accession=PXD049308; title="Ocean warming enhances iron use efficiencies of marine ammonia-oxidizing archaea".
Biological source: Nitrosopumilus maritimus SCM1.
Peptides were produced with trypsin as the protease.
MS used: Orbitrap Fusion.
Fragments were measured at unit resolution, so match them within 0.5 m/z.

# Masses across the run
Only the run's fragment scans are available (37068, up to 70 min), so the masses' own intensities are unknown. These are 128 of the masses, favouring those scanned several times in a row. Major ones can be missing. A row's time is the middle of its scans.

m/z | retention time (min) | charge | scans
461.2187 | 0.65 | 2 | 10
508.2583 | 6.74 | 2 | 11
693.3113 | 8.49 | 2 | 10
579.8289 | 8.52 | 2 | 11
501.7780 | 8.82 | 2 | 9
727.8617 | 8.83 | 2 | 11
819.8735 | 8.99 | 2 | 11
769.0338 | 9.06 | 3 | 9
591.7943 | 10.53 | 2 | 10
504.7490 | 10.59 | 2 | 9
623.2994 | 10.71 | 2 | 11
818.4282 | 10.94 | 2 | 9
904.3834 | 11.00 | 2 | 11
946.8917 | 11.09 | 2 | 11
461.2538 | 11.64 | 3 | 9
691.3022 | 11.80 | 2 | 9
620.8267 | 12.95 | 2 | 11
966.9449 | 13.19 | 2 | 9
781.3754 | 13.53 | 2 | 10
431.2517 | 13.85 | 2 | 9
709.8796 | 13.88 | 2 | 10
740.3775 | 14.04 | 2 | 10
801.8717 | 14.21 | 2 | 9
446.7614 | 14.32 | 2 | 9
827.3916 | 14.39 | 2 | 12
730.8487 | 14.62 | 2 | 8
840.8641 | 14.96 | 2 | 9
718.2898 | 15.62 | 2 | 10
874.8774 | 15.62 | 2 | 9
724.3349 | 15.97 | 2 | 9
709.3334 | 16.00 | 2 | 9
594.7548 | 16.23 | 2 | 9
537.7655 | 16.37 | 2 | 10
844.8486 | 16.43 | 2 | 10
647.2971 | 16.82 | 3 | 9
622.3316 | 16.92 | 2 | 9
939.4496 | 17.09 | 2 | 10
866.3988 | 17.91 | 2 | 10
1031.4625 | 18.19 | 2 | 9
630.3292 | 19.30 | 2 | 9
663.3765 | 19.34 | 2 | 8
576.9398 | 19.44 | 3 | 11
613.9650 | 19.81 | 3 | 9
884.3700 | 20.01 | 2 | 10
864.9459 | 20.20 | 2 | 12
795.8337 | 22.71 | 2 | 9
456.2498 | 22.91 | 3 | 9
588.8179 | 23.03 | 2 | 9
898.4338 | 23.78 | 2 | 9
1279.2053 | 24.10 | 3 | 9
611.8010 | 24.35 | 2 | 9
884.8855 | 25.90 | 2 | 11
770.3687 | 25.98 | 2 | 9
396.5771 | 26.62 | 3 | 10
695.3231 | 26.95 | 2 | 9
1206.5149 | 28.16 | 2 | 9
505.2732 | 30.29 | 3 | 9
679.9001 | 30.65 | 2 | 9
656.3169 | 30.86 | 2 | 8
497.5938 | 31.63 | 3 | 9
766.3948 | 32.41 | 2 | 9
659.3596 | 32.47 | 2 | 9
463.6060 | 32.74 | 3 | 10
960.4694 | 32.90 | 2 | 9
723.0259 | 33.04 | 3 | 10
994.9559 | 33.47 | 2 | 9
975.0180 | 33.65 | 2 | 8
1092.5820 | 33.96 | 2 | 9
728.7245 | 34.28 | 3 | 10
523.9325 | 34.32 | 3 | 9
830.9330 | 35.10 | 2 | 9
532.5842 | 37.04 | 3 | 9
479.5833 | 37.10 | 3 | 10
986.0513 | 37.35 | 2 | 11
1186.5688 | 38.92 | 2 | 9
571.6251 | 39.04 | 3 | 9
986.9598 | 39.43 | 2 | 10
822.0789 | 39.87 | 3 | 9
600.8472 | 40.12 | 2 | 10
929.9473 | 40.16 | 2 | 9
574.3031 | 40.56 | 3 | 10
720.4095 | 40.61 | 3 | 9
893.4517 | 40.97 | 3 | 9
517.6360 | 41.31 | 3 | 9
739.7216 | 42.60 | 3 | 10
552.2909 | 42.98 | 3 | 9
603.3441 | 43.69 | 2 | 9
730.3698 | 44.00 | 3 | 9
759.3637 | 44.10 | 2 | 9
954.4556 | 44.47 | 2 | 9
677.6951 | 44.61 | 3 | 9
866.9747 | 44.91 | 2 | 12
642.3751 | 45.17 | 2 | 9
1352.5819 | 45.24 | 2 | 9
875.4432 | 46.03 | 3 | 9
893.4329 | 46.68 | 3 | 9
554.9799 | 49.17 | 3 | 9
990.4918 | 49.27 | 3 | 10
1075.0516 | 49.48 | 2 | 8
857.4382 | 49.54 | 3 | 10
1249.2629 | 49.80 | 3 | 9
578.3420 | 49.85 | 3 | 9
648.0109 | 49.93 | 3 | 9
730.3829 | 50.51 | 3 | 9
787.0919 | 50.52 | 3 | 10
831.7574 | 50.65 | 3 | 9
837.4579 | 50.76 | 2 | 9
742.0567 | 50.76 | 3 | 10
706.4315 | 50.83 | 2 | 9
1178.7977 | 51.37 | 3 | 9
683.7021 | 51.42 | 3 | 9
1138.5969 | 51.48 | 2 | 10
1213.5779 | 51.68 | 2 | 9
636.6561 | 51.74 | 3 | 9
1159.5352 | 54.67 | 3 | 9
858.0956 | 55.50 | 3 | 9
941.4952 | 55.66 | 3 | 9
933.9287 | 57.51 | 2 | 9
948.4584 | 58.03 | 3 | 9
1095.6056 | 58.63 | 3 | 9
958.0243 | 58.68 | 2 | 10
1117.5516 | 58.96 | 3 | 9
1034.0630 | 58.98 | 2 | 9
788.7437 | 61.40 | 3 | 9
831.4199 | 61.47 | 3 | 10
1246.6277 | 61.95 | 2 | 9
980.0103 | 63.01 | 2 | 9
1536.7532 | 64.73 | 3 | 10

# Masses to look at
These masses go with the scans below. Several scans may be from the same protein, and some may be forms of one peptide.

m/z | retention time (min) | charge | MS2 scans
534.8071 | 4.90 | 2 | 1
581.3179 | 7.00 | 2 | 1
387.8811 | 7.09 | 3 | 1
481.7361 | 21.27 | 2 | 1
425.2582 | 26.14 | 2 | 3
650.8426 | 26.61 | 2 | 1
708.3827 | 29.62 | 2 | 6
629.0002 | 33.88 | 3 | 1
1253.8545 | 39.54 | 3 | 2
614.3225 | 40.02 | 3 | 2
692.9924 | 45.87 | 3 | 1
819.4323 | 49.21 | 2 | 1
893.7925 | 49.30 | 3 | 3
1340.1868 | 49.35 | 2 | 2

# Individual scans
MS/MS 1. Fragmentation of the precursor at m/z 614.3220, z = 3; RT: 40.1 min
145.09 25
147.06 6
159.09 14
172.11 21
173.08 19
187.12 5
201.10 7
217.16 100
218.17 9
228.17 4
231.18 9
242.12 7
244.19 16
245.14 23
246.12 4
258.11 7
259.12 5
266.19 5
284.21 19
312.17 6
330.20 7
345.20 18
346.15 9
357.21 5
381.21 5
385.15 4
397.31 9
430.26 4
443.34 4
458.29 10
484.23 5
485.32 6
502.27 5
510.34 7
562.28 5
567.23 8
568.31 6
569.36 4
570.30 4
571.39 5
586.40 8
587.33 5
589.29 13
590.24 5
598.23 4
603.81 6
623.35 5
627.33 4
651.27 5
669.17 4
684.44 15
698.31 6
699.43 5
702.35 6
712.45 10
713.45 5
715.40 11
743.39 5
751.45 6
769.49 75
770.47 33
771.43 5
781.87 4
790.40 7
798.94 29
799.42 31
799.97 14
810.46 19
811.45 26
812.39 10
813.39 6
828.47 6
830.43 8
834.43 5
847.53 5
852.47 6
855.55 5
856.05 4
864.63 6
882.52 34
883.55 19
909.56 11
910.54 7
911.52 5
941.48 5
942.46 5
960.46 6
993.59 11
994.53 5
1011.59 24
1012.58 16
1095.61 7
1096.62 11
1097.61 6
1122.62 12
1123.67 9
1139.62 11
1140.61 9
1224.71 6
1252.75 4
Potential peptides: {"MITENLQEIGSDILHK": "very strong, 99%"}
From: Cobalt-precorrin-5B C(1)-methyltransferase (cbiD, A9A122)
Annotated peaks:
- y1, 147.06
- a2, 217.16
- b2, 245.14
- y2-18, 266.19
- y2, 284.21
- y3, 397.31
- y4, 510.34
- b5, 589.29
- b5 isotope, 590.24
- b6, 702.35
- y6, 712.45
- y6 isotope, 713.45
- y7-18, 751.45
- y7, 769.49
- y7 isotope, 770.47
- y14(2+), 798.94
- b7, 830.43
- y15(2+), 855.55
- y8, 882.52
- y8 isotope, 883.55
- b8-18, 941.48
- b8-17, 942.46
- y9-18, 993.59
- y9, 1011.59
- y9 isotope, 1012.58
- y10-17, 1122.62
- y10-17 isotope, 1123.67
- y10, 1139.62
- y10 isotope, 1140.61
- y11, 1252.75

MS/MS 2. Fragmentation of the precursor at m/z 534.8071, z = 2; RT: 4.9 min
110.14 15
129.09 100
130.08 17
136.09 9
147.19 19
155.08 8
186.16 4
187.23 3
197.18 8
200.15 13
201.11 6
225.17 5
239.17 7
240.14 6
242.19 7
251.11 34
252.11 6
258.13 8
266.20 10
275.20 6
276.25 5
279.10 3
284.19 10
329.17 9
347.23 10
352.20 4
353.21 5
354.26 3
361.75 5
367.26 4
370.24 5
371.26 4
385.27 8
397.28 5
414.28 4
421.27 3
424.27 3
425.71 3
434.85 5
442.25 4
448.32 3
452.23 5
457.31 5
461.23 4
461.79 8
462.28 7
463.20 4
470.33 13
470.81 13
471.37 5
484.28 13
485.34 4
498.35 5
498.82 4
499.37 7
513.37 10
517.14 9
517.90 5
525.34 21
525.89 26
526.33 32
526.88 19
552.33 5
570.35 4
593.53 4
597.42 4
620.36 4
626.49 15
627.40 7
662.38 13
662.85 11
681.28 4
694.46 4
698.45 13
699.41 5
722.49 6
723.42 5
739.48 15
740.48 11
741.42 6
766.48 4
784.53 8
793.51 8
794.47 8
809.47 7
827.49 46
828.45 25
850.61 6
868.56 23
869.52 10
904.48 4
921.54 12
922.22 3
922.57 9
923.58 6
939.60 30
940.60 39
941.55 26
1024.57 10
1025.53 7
Potential peptides: {"KIETIHAEK": "very strong, 99%"}
From: Mg2 transporter protein CorA family protein (Nmar_0303, A9A415)
Annotated peaks:
- imm. H, 110.14
- y1-18, 129.09
- y1, 147.19
- b2-17, 225.17
- b2, 242.19
- y2-18, 258.13
- y2, 276.25
- y3-18, 329.17
- y3, 347.23
- b3-18, 353.21
- y7(2+), 414.28
- b8(2+) or y8-18(2+), 461.79
- y8(2+), 470.81
- y4, 484.28
- y4 isotope, 485.34
- precursor-18(2+), 525.89
- y5, 597.42
- a6, 694.46
- y6, 698.45
- y6 isotope, 699.41
- b6, 722.49
- b7, 793.51
- y7-18, 809.47
- y7, 827.49
- y7 isotope, 828.45
- b8-18, 904.48
- y8, 940.60
- y8 isotope, 941.55

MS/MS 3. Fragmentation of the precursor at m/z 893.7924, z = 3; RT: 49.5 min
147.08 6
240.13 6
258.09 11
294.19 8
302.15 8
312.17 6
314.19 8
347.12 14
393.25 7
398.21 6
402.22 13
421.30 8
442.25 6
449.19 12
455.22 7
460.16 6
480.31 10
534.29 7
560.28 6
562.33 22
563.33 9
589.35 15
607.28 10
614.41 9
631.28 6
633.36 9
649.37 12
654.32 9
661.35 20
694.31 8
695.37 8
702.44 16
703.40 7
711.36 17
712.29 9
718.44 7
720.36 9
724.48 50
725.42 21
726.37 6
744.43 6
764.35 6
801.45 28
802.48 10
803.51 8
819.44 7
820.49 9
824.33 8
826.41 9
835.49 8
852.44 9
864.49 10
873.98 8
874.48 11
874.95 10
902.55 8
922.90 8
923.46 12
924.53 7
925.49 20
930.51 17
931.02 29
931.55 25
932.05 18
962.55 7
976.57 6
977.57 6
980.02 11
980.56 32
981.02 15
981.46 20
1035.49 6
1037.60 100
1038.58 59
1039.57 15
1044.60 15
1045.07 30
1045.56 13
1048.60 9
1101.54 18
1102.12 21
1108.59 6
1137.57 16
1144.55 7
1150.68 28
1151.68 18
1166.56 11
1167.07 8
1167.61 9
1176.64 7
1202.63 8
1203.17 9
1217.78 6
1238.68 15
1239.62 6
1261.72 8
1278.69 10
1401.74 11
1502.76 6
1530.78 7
Potential peptides: {"GTPGFFIVGPDGQQQIGGAQPFSVFK": "very strong, 99%"}
From: DSBA oxidoreductase (Nmar_0639, A9A3A6)
Annotated peaks:
- y1, 147.08
- y2, 294.19
- y5(2+), 314.19
- y3, 393.25
- b5-18, 442.25
- b5, 460.16
- y4, 480.31
- b6-18, 589.35
- b6, 607.28
- b7-18, 702.44
- b7-18 isotope, 703.40
- b7, 720.36
- y6, 724.48
- y6 isotope, 725.42
- b8-18, 801.45
- b8-18 isotope, 802.48
- b8, 819.44
- y7-17, 835.49
- y7, 852.44
- y17(2+), 902.55
- y8, 923.46
- y8 isotope, 924.53
- y18(2+), 931.02
- y9-18, 962.55
- y9, 980.56
- y10, 1037.60
- y10 isotope, 1038.58
- y11, 1150.68
- y11 isotope, 1151.68
- y12, 1278.69
- b14, 1401.74

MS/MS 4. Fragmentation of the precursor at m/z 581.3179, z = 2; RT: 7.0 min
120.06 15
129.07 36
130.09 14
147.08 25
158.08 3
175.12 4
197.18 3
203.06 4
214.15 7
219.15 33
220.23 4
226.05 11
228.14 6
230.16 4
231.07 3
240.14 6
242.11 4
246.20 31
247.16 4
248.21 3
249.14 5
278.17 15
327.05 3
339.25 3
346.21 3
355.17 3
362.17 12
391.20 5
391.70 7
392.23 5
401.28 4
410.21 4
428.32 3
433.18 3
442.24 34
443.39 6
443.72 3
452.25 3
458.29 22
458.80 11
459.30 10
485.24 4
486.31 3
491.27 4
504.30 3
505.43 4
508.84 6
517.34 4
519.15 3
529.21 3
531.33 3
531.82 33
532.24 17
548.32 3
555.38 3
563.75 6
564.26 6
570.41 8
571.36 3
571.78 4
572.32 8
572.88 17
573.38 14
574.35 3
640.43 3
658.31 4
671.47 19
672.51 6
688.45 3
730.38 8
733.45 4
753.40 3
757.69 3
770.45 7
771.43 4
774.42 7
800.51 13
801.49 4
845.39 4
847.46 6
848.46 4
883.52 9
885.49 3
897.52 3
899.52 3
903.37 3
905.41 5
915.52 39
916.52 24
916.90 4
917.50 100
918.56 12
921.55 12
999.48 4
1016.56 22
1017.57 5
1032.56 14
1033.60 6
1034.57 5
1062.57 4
Potential peptides: {"VFDETKPVAR": "very strong, 99%"}
From: Mg2 transporter protein CorA family protein (Nmar_0303, A9A415)
Annotated peaks:
- imm. F, 120.06
- y1-17, 158.08
- y1, 175.12
- a2, 219.15
- y2-18, 228.14
- y2, 246.20
- b3, 362.17
- y4, 442.24
- y4 isotope, 443.39
- y8(2+), 458.29
- b4, 491.27
- y9(2+), 531.82
- y5, 570.41
- y5 isotope, 571.36
- y6, 671.47
- y6 isotope, 672.51
- y7, 800.51
- y7 isotope, 801.49
- y8-18, 897.52
- b8-17, 899.52
- y8, 915.52
- b8, 916.52
- y9, 1062.57

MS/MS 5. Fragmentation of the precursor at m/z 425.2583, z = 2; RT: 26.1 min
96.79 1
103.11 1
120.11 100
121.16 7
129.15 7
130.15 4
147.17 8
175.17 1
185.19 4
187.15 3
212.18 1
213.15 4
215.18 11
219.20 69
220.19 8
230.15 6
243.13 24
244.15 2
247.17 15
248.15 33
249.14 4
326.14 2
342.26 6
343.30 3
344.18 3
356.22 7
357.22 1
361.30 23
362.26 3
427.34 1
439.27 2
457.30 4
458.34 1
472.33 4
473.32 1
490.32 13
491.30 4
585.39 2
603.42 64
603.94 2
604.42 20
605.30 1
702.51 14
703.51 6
Potential peptides: {"FVLEITK": "very strong, 99%"}
From: Mg2 transporter protein CorA family protein (Nmar_0303, A9A415)
Annotated peaks:
- y1-18, 129.15
- y1, 147.17
- a2, 219.20
- b2, 247.17
- y2, 248.15
- b3-18, 342.26
- y3, 361.30
- y3 isotope, 362.26
- y4, 490.32
- y4 isotope, 491.30
- y5, 603.42
- y6, 702.51

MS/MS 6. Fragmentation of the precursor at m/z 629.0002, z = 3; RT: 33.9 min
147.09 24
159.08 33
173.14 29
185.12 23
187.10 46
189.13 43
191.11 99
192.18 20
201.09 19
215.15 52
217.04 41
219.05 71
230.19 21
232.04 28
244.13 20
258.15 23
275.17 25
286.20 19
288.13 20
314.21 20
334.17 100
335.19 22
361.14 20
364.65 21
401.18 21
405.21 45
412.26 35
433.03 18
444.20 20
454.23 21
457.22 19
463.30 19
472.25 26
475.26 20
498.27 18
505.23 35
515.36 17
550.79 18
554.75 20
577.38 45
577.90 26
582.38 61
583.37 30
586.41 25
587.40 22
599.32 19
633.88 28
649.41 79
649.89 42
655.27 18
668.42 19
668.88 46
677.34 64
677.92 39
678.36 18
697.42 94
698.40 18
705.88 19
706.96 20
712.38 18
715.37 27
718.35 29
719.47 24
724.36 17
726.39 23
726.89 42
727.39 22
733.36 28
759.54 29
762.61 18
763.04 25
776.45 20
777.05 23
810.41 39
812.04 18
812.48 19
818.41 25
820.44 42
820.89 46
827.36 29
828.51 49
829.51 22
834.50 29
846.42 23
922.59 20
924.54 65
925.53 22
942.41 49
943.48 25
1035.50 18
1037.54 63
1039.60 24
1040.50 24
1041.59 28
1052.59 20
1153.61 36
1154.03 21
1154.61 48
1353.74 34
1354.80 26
Potential peptides: {"FADVVSLTQNIDGLHQK": "very strong, 99%"}
From: NAD-dependent protein deacylase (cobB, A9A3X3)
Annotated peaks:
- y1, 147.09
- a2, 191.11
- b2-18, 201.09
- b2, 219.05
- y2-17, 258.15
- y2, 275.17
- b3, 334.17
- y3, 412.26
- b9-18(2+), 472.25
- y10(2+), 577.38
- y5, 582.38
- y5 isotope, 583.37
- y11(2+), 633.88
- y12(2+), 677.34
- y6, 697.42
- y6 isotope, 698.40
- y13(2+), 726.89
- y14(2+), 776.45
- y7, 810.41
- y8, 924.54
- y8 isotope, 925.53
- y9, 1052.59
- y10, 1153.61
- y12, 1353.74
- y12 isotope, 1354.80

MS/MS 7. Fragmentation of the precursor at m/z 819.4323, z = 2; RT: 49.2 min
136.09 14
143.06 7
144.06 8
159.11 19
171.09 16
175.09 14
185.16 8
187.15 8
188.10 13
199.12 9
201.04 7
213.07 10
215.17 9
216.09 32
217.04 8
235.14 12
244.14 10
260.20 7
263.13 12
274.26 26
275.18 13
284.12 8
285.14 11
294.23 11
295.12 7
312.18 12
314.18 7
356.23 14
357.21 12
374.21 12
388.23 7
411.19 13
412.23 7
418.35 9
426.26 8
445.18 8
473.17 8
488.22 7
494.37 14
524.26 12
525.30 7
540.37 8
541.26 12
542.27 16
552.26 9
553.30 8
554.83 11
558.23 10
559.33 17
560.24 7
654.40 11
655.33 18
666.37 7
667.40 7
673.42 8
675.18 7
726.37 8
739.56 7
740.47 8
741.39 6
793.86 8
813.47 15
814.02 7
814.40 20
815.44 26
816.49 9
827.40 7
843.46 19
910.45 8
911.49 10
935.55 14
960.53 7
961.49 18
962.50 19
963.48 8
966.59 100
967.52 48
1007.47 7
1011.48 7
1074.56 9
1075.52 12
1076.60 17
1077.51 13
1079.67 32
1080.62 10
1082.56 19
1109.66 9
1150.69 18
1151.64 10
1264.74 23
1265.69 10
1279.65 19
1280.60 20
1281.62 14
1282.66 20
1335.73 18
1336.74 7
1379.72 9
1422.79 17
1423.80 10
Potential peptides: {"NTSANALPEFVSLFK": "very strong, 99%"}
From: NAD-dependent protein deacylase (cobB, A9A3X3)
Annotated peaks:
- a2, 188.10
- b2-17, 199.12
- b2, 216.09
- b3-18, 285.14
- y2, 294.23
- b4-18, 356.23
- b4, 374.21
- y7-18(2+), 426.26
- b5, 488.22
- y4, 494.37
- y9(2+), 540.37
- b6-18, 541.26
- b6-17, 542.27
- b6, 559.33
- b6 isotope, 560.24
- b7-18, 654.40
- b7-17, 655.33
- y6, 740.47
- y8, 966.59
- y8 isotope, 967.52
- y9, 1079.67
- y9 isotope, 1080.62
- y10, 1150.69
- y10 isotope, 1151.64
- y11, 1264.74
- y11 isotope, 1265.69
- y12, 1335.73
- y12 isotope, 1336.74
- y13, 1422.79
- y13 isotope, 1423.80

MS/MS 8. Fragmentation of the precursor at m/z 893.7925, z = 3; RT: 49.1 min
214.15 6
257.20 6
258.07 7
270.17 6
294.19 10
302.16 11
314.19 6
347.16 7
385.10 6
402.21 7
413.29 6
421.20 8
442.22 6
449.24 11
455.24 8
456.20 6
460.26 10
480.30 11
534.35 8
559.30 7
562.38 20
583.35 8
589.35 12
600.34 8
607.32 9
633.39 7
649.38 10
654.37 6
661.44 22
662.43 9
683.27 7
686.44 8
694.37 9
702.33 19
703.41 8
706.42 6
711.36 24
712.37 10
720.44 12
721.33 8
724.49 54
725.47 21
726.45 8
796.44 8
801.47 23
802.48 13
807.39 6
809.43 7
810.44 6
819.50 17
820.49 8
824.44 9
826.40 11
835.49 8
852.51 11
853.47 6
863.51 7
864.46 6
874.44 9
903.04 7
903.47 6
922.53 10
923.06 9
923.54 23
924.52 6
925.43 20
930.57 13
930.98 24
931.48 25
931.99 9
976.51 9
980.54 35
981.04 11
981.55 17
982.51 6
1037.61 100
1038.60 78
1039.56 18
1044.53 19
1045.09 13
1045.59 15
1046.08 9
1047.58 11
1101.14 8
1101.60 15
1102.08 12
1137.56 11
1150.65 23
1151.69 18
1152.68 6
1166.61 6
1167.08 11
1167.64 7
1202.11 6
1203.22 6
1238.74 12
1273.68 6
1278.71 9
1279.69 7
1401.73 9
The same precursor as scan 3 and at about the same time. Shared peaks include scan 3's y6, y7, y8, y9, y10, y11, y12 and y18(2+).
Potential peptides: {"GTPGFFIVGPDGQQQIGGAQPFSVFK": "very strong, 99%"}
From: DSBA oxidoreductase (Nmar_0639, A9A3A6)
Annotated peaks:
- y2, 294.19
- y5(2+), 314.19
- b5-18, 442.22
- b5, 460.26
- y4, 480.30
- b6-18, 589.35
- b6, 607.32
- b7-18, 702.33
- b7-18 isotope, 703.41
- y6-18, 706.42
- b7, 720.44
- y6, 724.49
- y6 isotope, 725.47
- y15(2+), 796.44
- b8-18, 801.47
- b8-18 isotope, 802.48
- b8, 819.50
- b8 isotope, 820.49
- y7-17, 835.49
- y7, 852.51
- y7 isotope, 853.47
- y8, 923.54
- y8 isotope, 924.52
- y18(2+), 930.98
- y9, 980.54
- y10, 1037.61
- y10 isotope, 1038.60
- y11, 1150.65
- y11 isotope, 1151.69
- b13, 1273.68
- y12, 1278.71
- y12 isotope, 1279.69
- b14, 1401.73

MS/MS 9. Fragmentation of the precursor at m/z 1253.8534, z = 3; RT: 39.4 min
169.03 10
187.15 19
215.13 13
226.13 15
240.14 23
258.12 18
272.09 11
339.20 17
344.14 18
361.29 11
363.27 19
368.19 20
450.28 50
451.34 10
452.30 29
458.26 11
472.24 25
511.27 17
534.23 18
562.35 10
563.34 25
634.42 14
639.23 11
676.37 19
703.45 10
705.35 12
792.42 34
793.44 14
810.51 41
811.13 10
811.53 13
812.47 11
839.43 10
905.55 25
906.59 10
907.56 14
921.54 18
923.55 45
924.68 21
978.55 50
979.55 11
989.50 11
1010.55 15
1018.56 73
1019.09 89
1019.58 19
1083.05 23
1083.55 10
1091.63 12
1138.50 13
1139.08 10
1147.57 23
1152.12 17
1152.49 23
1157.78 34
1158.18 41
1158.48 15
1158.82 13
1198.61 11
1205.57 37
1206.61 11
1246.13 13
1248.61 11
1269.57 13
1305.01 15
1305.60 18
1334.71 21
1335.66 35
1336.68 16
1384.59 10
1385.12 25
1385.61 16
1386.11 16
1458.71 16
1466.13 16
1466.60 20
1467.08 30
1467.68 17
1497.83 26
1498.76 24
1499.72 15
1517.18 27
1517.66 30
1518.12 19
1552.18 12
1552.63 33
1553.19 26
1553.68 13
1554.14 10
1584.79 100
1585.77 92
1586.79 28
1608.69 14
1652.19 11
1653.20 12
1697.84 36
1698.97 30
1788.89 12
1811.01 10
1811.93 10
Potential peptides: {"DSSPAAQATYC(cam)AEDQGMYWEYHDMLYNAQESK": "very strong, 98%"}
From: DSBA oxidoreductase (Nmar_0639, A9A3A6)
Annotated peaks:
- b3-18, 272.09
- y3, 363.27
- b5, 458.26
- b6-18, 511.27
- y5, 562.35
- b7-18, 639.23
- y6, 676.37
- y16(3+), 703.45
- y7, 839.43
- y14(2+), 907.56
- y22(3+), 923.55
- y17(2+), 1083.05
- y9, 1083.55
- b11, 1152.49
- y29(3+), 1157.78
- y10, 1198.61
- b12-18, 1205.57
- b12-18 isotope, 1206.61
- y21(2+), 1305.01
- y11, 1335.66
- y11 isotope, 1336.68
- y22(2+), 1384.59
- y23(2+), 1466.13
- y25(2+), 1552.63

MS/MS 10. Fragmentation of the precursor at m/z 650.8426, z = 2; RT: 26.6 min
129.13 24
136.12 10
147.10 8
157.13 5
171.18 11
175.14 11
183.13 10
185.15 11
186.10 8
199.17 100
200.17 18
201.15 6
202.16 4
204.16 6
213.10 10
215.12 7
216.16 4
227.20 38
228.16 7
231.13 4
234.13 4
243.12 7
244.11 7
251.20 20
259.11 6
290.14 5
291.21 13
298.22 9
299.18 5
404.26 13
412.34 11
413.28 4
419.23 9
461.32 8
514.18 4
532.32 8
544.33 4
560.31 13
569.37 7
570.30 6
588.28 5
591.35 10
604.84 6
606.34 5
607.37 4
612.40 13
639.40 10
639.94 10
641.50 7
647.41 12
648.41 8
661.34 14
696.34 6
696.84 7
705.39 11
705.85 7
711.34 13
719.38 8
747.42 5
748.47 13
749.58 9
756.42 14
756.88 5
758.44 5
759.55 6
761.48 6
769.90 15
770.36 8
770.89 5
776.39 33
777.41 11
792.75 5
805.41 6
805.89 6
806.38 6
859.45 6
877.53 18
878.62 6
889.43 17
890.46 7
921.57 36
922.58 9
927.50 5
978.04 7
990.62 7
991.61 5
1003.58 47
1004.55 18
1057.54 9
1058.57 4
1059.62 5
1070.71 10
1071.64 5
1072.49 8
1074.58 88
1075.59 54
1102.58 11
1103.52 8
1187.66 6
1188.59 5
Potential peptides: {"IIANLDEIEDR": "very strong, 99%"}
From: Mg2 transporter protein CorA family protein (Nmar_0303, A9A415)
Annotated peaks:
- y1-18, 157.13
- y1, 175.14
- a2, 199.17
- b2, 227.20
- y2, 290.14
- b3, 298.22
- b4, 412.34
- y3, 419.23
- y4, 532.32
- a6, 612.40
- y5, 661.34
- y6-18, 758.44
- y6, 776.39
- y6 isotope, 777.41
- y7, 889.43
- y7 isotope, 890.46
- y8, 1003.58
- y8 isotope, 1004.55
- y9-17, 1057.54
- y9-17 isotope, 1058.57
- y9, 1074.58
- y9 isotope, 1075.59
- y10, 1187.66
- y10 isotope, 1188.59

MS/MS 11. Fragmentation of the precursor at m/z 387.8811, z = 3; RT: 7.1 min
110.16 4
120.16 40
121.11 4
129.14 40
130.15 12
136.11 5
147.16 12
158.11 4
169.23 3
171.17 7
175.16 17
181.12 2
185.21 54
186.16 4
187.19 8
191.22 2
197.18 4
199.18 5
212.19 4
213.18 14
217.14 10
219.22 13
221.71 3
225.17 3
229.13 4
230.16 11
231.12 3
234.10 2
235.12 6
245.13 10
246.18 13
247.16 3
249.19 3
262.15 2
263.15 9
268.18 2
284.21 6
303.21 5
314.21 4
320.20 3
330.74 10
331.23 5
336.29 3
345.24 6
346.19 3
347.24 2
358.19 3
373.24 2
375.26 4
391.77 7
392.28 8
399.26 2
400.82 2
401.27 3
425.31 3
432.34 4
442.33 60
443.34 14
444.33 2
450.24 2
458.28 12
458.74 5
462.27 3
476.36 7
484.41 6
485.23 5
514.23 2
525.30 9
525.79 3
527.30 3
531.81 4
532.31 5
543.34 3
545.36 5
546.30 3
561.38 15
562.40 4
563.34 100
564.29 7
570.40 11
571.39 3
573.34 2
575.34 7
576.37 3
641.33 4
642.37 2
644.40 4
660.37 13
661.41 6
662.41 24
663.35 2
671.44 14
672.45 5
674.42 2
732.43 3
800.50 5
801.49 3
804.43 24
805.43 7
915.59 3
Same neutral mass as scan 4, at another charge and at about the same time. The peaks in common include scan 4's y2, y4, y5, y6, y7, y8, y8(2+) and y9(2+).
Potential peptides: {"VFDETKPVAR": "very strong, 99%"}
From: Mg2 transporter protein CorA family protein (Nmar_0303, A9A415)
Annotated peaks:
- imm. F, 120.16
- y1, 175.16
- a2, 219.22
- b2-17, 230.16
- y2, 246.18
- y3, 345.24
- y4, 442.33
- y4 isotope, 443.34
- y8(2+), 458.28
- y9(2+), 531.81
- y5, 570.40
- y5 isotope, 571.39
- y6, 671.44
- y6 isotope, 672.45
- y7, 800.50
- y7 isotope, 801.49
- y8, 915.59

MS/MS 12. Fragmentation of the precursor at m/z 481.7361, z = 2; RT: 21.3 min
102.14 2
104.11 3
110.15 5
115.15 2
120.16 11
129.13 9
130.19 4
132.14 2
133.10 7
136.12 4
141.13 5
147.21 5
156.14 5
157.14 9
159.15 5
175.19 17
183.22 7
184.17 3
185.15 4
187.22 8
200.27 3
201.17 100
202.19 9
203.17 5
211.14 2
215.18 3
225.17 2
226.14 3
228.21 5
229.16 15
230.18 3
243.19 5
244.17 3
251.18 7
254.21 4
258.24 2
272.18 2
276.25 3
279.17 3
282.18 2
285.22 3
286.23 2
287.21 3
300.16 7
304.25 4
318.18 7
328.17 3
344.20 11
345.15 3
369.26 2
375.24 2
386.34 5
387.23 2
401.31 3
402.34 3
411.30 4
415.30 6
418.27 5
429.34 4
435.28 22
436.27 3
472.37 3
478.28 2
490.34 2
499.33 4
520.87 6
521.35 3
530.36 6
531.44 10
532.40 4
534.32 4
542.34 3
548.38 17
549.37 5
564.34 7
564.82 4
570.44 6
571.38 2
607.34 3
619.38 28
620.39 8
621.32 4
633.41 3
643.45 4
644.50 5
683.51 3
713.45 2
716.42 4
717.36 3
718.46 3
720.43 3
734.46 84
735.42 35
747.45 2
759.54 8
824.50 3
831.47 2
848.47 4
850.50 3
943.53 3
Potential peptides: {"DIDAIMER": "very strong, 99%"}
From: Protoheme IX farnesyltransferase (ctaB, A9A606)
Annotated peaks:
- imm. M, 104.11
- y1-18, 157.14
- y1, 175.19
- a2, 201.17
- b2-18, 211.14
- b2, 229.16
- y2-17, 287.21
- y2, 304.25
- b3, 344.20
- y3-17, 418.27
- y3, 435.28
- y3 isotope, 436.27
- y4-18, 530.36
- y4, 548.38
- y4 isotope, 549.37
- y5, 619.38
- y5 isotope, 620.39
- y6-18, 716.42
- y6, 734.46
- y6 isotope, 735.42

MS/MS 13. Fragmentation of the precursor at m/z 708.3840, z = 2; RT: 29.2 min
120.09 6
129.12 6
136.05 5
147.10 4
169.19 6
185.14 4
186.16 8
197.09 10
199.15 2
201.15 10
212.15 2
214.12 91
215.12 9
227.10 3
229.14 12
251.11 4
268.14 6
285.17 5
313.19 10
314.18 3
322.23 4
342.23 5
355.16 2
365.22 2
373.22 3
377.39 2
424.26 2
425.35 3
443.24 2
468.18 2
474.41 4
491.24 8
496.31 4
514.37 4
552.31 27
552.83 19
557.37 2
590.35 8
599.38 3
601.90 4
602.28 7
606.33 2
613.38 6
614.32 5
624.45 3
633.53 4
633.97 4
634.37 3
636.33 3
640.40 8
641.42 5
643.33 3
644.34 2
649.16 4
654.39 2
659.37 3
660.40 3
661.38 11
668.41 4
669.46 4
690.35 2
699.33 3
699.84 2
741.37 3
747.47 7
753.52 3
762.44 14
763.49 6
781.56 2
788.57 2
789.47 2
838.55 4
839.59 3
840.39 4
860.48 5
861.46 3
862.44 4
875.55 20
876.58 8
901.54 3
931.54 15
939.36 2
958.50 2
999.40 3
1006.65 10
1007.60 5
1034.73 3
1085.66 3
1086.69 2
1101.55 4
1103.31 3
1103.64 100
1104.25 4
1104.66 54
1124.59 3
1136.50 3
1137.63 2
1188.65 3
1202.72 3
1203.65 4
Potential peptides: {"VNVPMLTAVQSEK": "very strong, 99%"}
From: Protoheme IX farnesyltransferase (ctaB, A9A606)
Annotated peaks:
- y1-18, 129.12
- y1, 147.10
- a2, 186.16
- b2-17, 197.09
- b2, 214.12
- a3, 285.17
- b3, 313.19
- y4, 491.24
- y10(2+), 552.31
- y5, 590.35
- b6-18, 636.33
- y6-18, 643.33
- b6, 654.39
- y6, 661.38
- y7, 762.44
- y7 isotope, 763.49
- y8, 875.55
- y8 isotope, 876.58
- y9, 1006.65
- y9 isotope, 1007.60
- y10-18, 1085.66
- y10-18 isotope, 1086.69
- y10, 1103.64
- y11, 1202.72

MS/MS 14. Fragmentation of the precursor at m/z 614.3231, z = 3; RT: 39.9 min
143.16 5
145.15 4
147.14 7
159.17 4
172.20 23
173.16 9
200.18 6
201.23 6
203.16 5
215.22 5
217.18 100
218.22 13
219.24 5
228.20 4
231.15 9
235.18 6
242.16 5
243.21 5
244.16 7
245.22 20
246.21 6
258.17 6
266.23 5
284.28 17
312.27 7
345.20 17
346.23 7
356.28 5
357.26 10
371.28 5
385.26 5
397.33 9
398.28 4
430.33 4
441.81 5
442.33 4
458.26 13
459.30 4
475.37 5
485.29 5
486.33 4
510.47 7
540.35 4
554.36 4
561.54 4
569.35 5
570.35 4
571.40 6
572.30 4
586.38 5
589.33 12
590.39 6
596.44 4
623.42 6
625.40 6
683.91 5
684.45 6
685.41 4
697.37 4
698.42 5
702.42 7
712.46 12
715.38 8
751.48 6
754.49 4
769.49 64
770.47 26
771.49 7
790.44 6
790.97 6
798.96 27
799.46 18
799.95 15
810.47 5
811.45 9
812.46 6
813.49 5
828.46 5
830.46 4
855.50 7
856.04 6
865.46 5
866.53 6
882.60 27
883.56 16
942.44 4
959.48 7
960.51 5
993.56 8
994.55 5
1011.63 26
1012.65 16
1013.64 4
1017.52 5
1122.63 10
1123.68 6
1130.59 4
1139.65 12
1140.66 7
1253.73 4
Same precursor as scan 1 and at about the same time. Recurring here: scan 1's y4, y6, y7, y8, y9, y10, y14(2+) and y15(2+).
Potential peptides: {"MITENLQEIGSDILHK": "very strong, 99%"}
From: Cobalt-precorrin-5B C(1)-methyltransferase (cbiD, A9A122)
Annotated peaks:
- y1, 147.14
- a2, 217.18
- b2, 245.22
- y2-18, 266.23
- y2, 284.28
- y3, 397.33
- y8(2+), 441.81
- b4-17, 458.26
- b4-17 isotope, 459.30
- b4, 475.37
- y4, 510.47
- b5, 589.33
- b5 isotope, 590.39
- y5, 625.40
- y12(2+), 683.91
- b6, 702.42
- y6, 712.46
- y7-18, 751.48
- y7, 769.49
- y7 isotope, 770.47
- y14(2+), 798.96
- b7, 830.46
- y15(2+), 855.50
- y8, 882.60
- y8 isotope, 883.56
- b8, 959.48
- y9, 1011.63
- y9 isotope, 1012.65
- y10-17, 1122.63
- y10-17 isotope, 1123.68
- y10, 1139.65
- y10 isotope, 1140.66

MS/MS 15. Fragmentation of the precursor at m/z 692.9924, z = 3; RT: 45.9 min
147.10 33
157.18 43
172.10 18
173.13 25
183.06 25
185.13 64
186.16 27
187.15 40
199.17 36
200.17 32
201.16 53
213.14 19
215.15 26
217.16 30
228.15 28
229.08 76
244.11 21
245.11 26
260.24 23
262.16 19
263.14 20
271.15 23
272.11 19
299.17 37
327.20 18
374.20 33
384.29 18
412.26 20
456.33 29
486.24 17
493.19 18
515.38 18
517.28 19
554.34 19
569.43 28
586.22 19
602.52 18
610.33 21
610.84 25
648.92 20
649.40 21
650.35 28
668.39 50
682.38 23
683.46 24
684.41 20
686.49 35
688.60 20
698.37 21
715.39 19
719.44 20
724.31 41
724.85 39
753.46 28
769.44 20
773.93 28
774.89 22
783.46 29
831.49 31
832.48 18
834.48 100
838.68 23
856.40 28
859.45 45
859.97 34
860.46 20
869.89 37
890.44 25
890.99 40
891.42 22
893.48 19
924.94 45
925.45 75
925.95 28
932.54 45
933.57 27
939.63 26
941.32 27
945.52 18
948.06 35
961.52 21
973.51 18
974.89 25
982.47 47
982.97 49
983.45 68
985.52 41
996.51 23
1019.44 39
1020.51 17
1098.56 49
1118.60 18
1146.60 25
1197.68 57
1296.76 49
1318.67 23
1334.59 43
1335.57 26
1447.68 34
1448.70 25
Potential peptides: {"IDMGNVIDTVEHDVNYDK": "very strong, 99%"}
From: Methionyl-tRNA formyltransferase-like protein (Nmar_0134, A9A1R3)
Annotated peaks:
- y1, 147.10
- a2, 201.16
- y3(2+), 213.14
- b2, 229.08
- y2-18, 244.11
- y2-17, 245.11
- y2, 262.16
- y10(2+), 610.33
- a7 or y12-18(2+), 715.39
- y12(2+), 724.31
- y6, 753.46
- y13(2+), 773.93
- y15(2+), 859.45
- y7, 890.44
- y16(2+), 924.94
- y17(2+), 982.47
- y8, 1019.44
- y8 isotope, 1020.51
- y9, 1118.60
- y11, 1334.59
- y11 isotope, 1335.57
- y12, 1447.68
- y12 isotope, 1448.70

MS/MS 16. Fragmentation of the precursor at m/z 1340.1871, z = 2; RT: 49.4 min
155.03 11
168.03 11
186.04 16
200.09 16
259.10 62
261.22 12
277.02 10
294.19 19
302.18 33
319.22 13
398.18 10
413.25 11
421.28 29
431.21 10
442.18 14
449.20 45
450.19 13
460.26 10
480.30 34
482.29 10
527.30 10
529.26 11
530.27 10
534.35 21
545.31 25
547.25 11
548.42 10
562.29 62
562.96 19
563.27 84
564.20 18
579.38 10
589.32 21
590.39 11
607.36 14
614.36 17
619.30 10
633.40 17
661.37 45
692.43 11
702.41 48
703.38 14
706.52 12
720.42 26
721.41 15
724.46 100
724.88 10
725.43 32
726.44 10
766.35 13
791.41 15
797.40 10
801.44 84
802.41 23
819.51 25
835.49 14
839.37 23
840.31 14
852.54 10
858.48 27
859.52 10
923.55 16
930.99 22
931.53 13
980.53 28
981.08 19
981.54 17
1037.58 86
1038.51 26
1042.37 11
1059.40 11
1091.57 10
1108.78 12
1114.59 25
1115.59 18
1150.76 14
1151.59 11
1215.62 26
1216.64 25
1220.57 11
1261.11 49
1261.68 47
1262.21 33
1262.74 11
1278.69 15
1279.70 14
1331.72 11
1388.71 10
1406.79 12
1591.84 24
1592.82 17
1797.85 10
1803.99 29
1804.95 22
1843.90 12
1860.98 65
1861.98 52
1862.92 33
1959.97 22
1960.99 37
Same neutral mass as scan 8, in a different charge state and at about the same time. Shared peaks include scan 8's y6, y7, y8, y9, y10, y11, y12 and y18(2+).
Potential peptides: {"GTPGFFIVGPDGQQQIGGAQPFSVFK": "very strong, 99%"}
From: DSBA oxidoreductase (Nmar_0639, A9A3A6)
Annotated peaks:
- y2, 294.19
- b5-18, 442.18
- b5, 460.26
- y4, 480.30
- a6, 579.38
- b6-18, 589.32
- b6-18 isotope, 590.39
- b6, 607.36
- a7, 692.43
- b7-18, 702.41
- b7-18 isotope, 703.38
- b7, 720.42
- b7 isotope, 721.41
- y6, 724.46
- a8, 791.41
- b8-18, 801.44
- b8-18 isotope, 802.41
- b8, 819.51
- y7-17, 835.49
- y7, 852.54
- b9-18, 858.48
- b9-18 isotope, 859.52
- y8, 923.55
- y18(2+), 930.99
- y9, 980.53
- y10, 1037.58
- y10 isotope, 1038.51
- y11, 1150.76
- y11 isotope, 1151.59
- y24(2+), 1261.11
- y12, 1278.69
- y12 isotope, 1279.70
- y13, 1406.79
- y15, 1591.84
- y15 isotope, 1592.82
- y17, 1803.99
- y17 isotope, 1804.95
- y18-17, 1843.90
- y18, 1860.98
- y18 isotope, 1861.98
- y19, 1959.97

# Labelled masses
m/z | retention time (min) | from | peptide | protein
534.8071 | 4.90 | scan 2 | KIETIHAEK | Mg2 transporter protein CorA family protein (A9A415)
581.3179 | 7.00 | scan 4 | VFDETKPVAR | Mg2 transporter protein CorA family protein (A9A415)
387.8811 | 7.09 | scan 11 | VFDETKPVAR | Mg2 transporter protein CorA family protein (A9A415)
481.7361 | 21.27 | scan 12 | DIDAIMER | ctaB
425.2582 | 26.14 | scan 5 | FVLEITK | Mg2 transporter protein CorA family protein (A9A415)
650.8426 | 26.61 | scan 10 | IIANLDEIEDR | Mg2 transporter protein CorA family protein (A9A415)
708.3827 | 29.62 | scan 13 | VNVPMLTAVQSEK | ctaB
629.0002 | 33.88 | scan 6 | FADVVSLTQNIDGLHQK | cobB
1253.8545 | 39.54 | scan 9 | DSSPAAQATYC(cam)AEDQGMYWEYHDMLYNAQESK | DSBA oxidoreductase (A9A3A6)
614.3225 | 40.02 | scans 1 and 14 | MITENLQEIGSDILHK | cbiD
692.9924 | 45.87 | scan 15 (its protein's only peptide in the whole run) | IDMGNVIDTVEHDVNYDK | Methionyl-tRNA formyltransferase-like protein (A9A1R3) (rests on one peptide)
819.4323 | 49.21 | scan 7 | NTSANALPEFVSLFK | cobB
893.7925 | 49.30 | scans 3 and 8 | GTPGFFIVGPDGQQQIGGAQPFSVFK | DSBA oxidoreductase (A9A3A6)
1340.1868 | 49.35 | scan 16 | GTPGFFIVGPDGQQQIGGAQPFSVFK | DSBA oxidoreductase (A9A3A6)

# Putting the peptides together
- Scans 2, 4, 5, 10 and 11: 4 peptides of Mg2 transporter protein CorA family protein (Nmar_0303, A9A415). These scans cover residues 24-32, 166-186 and 208-214 of its 340 residues.
- Scans 3, 8, 9 and 16: 2 peptides of DSBA oxidoreductase (Nmar_0639, A9A3A6). These scans cover residues 105-136 and 188-213 of its 220 residues.
- Scans 6 and 7: 2 peptides of NAD-dependent protein deacylase (cobB, A9A3X3). These scans cover residues 91-107 and 226-240 of its 242 residues.
- Scans 12 and 13: 2 peptides of Protoheme IX farnesyltransferase (ctaB, A9A606). These scans cover residues 73-80 and 210-222 of its 309 residues.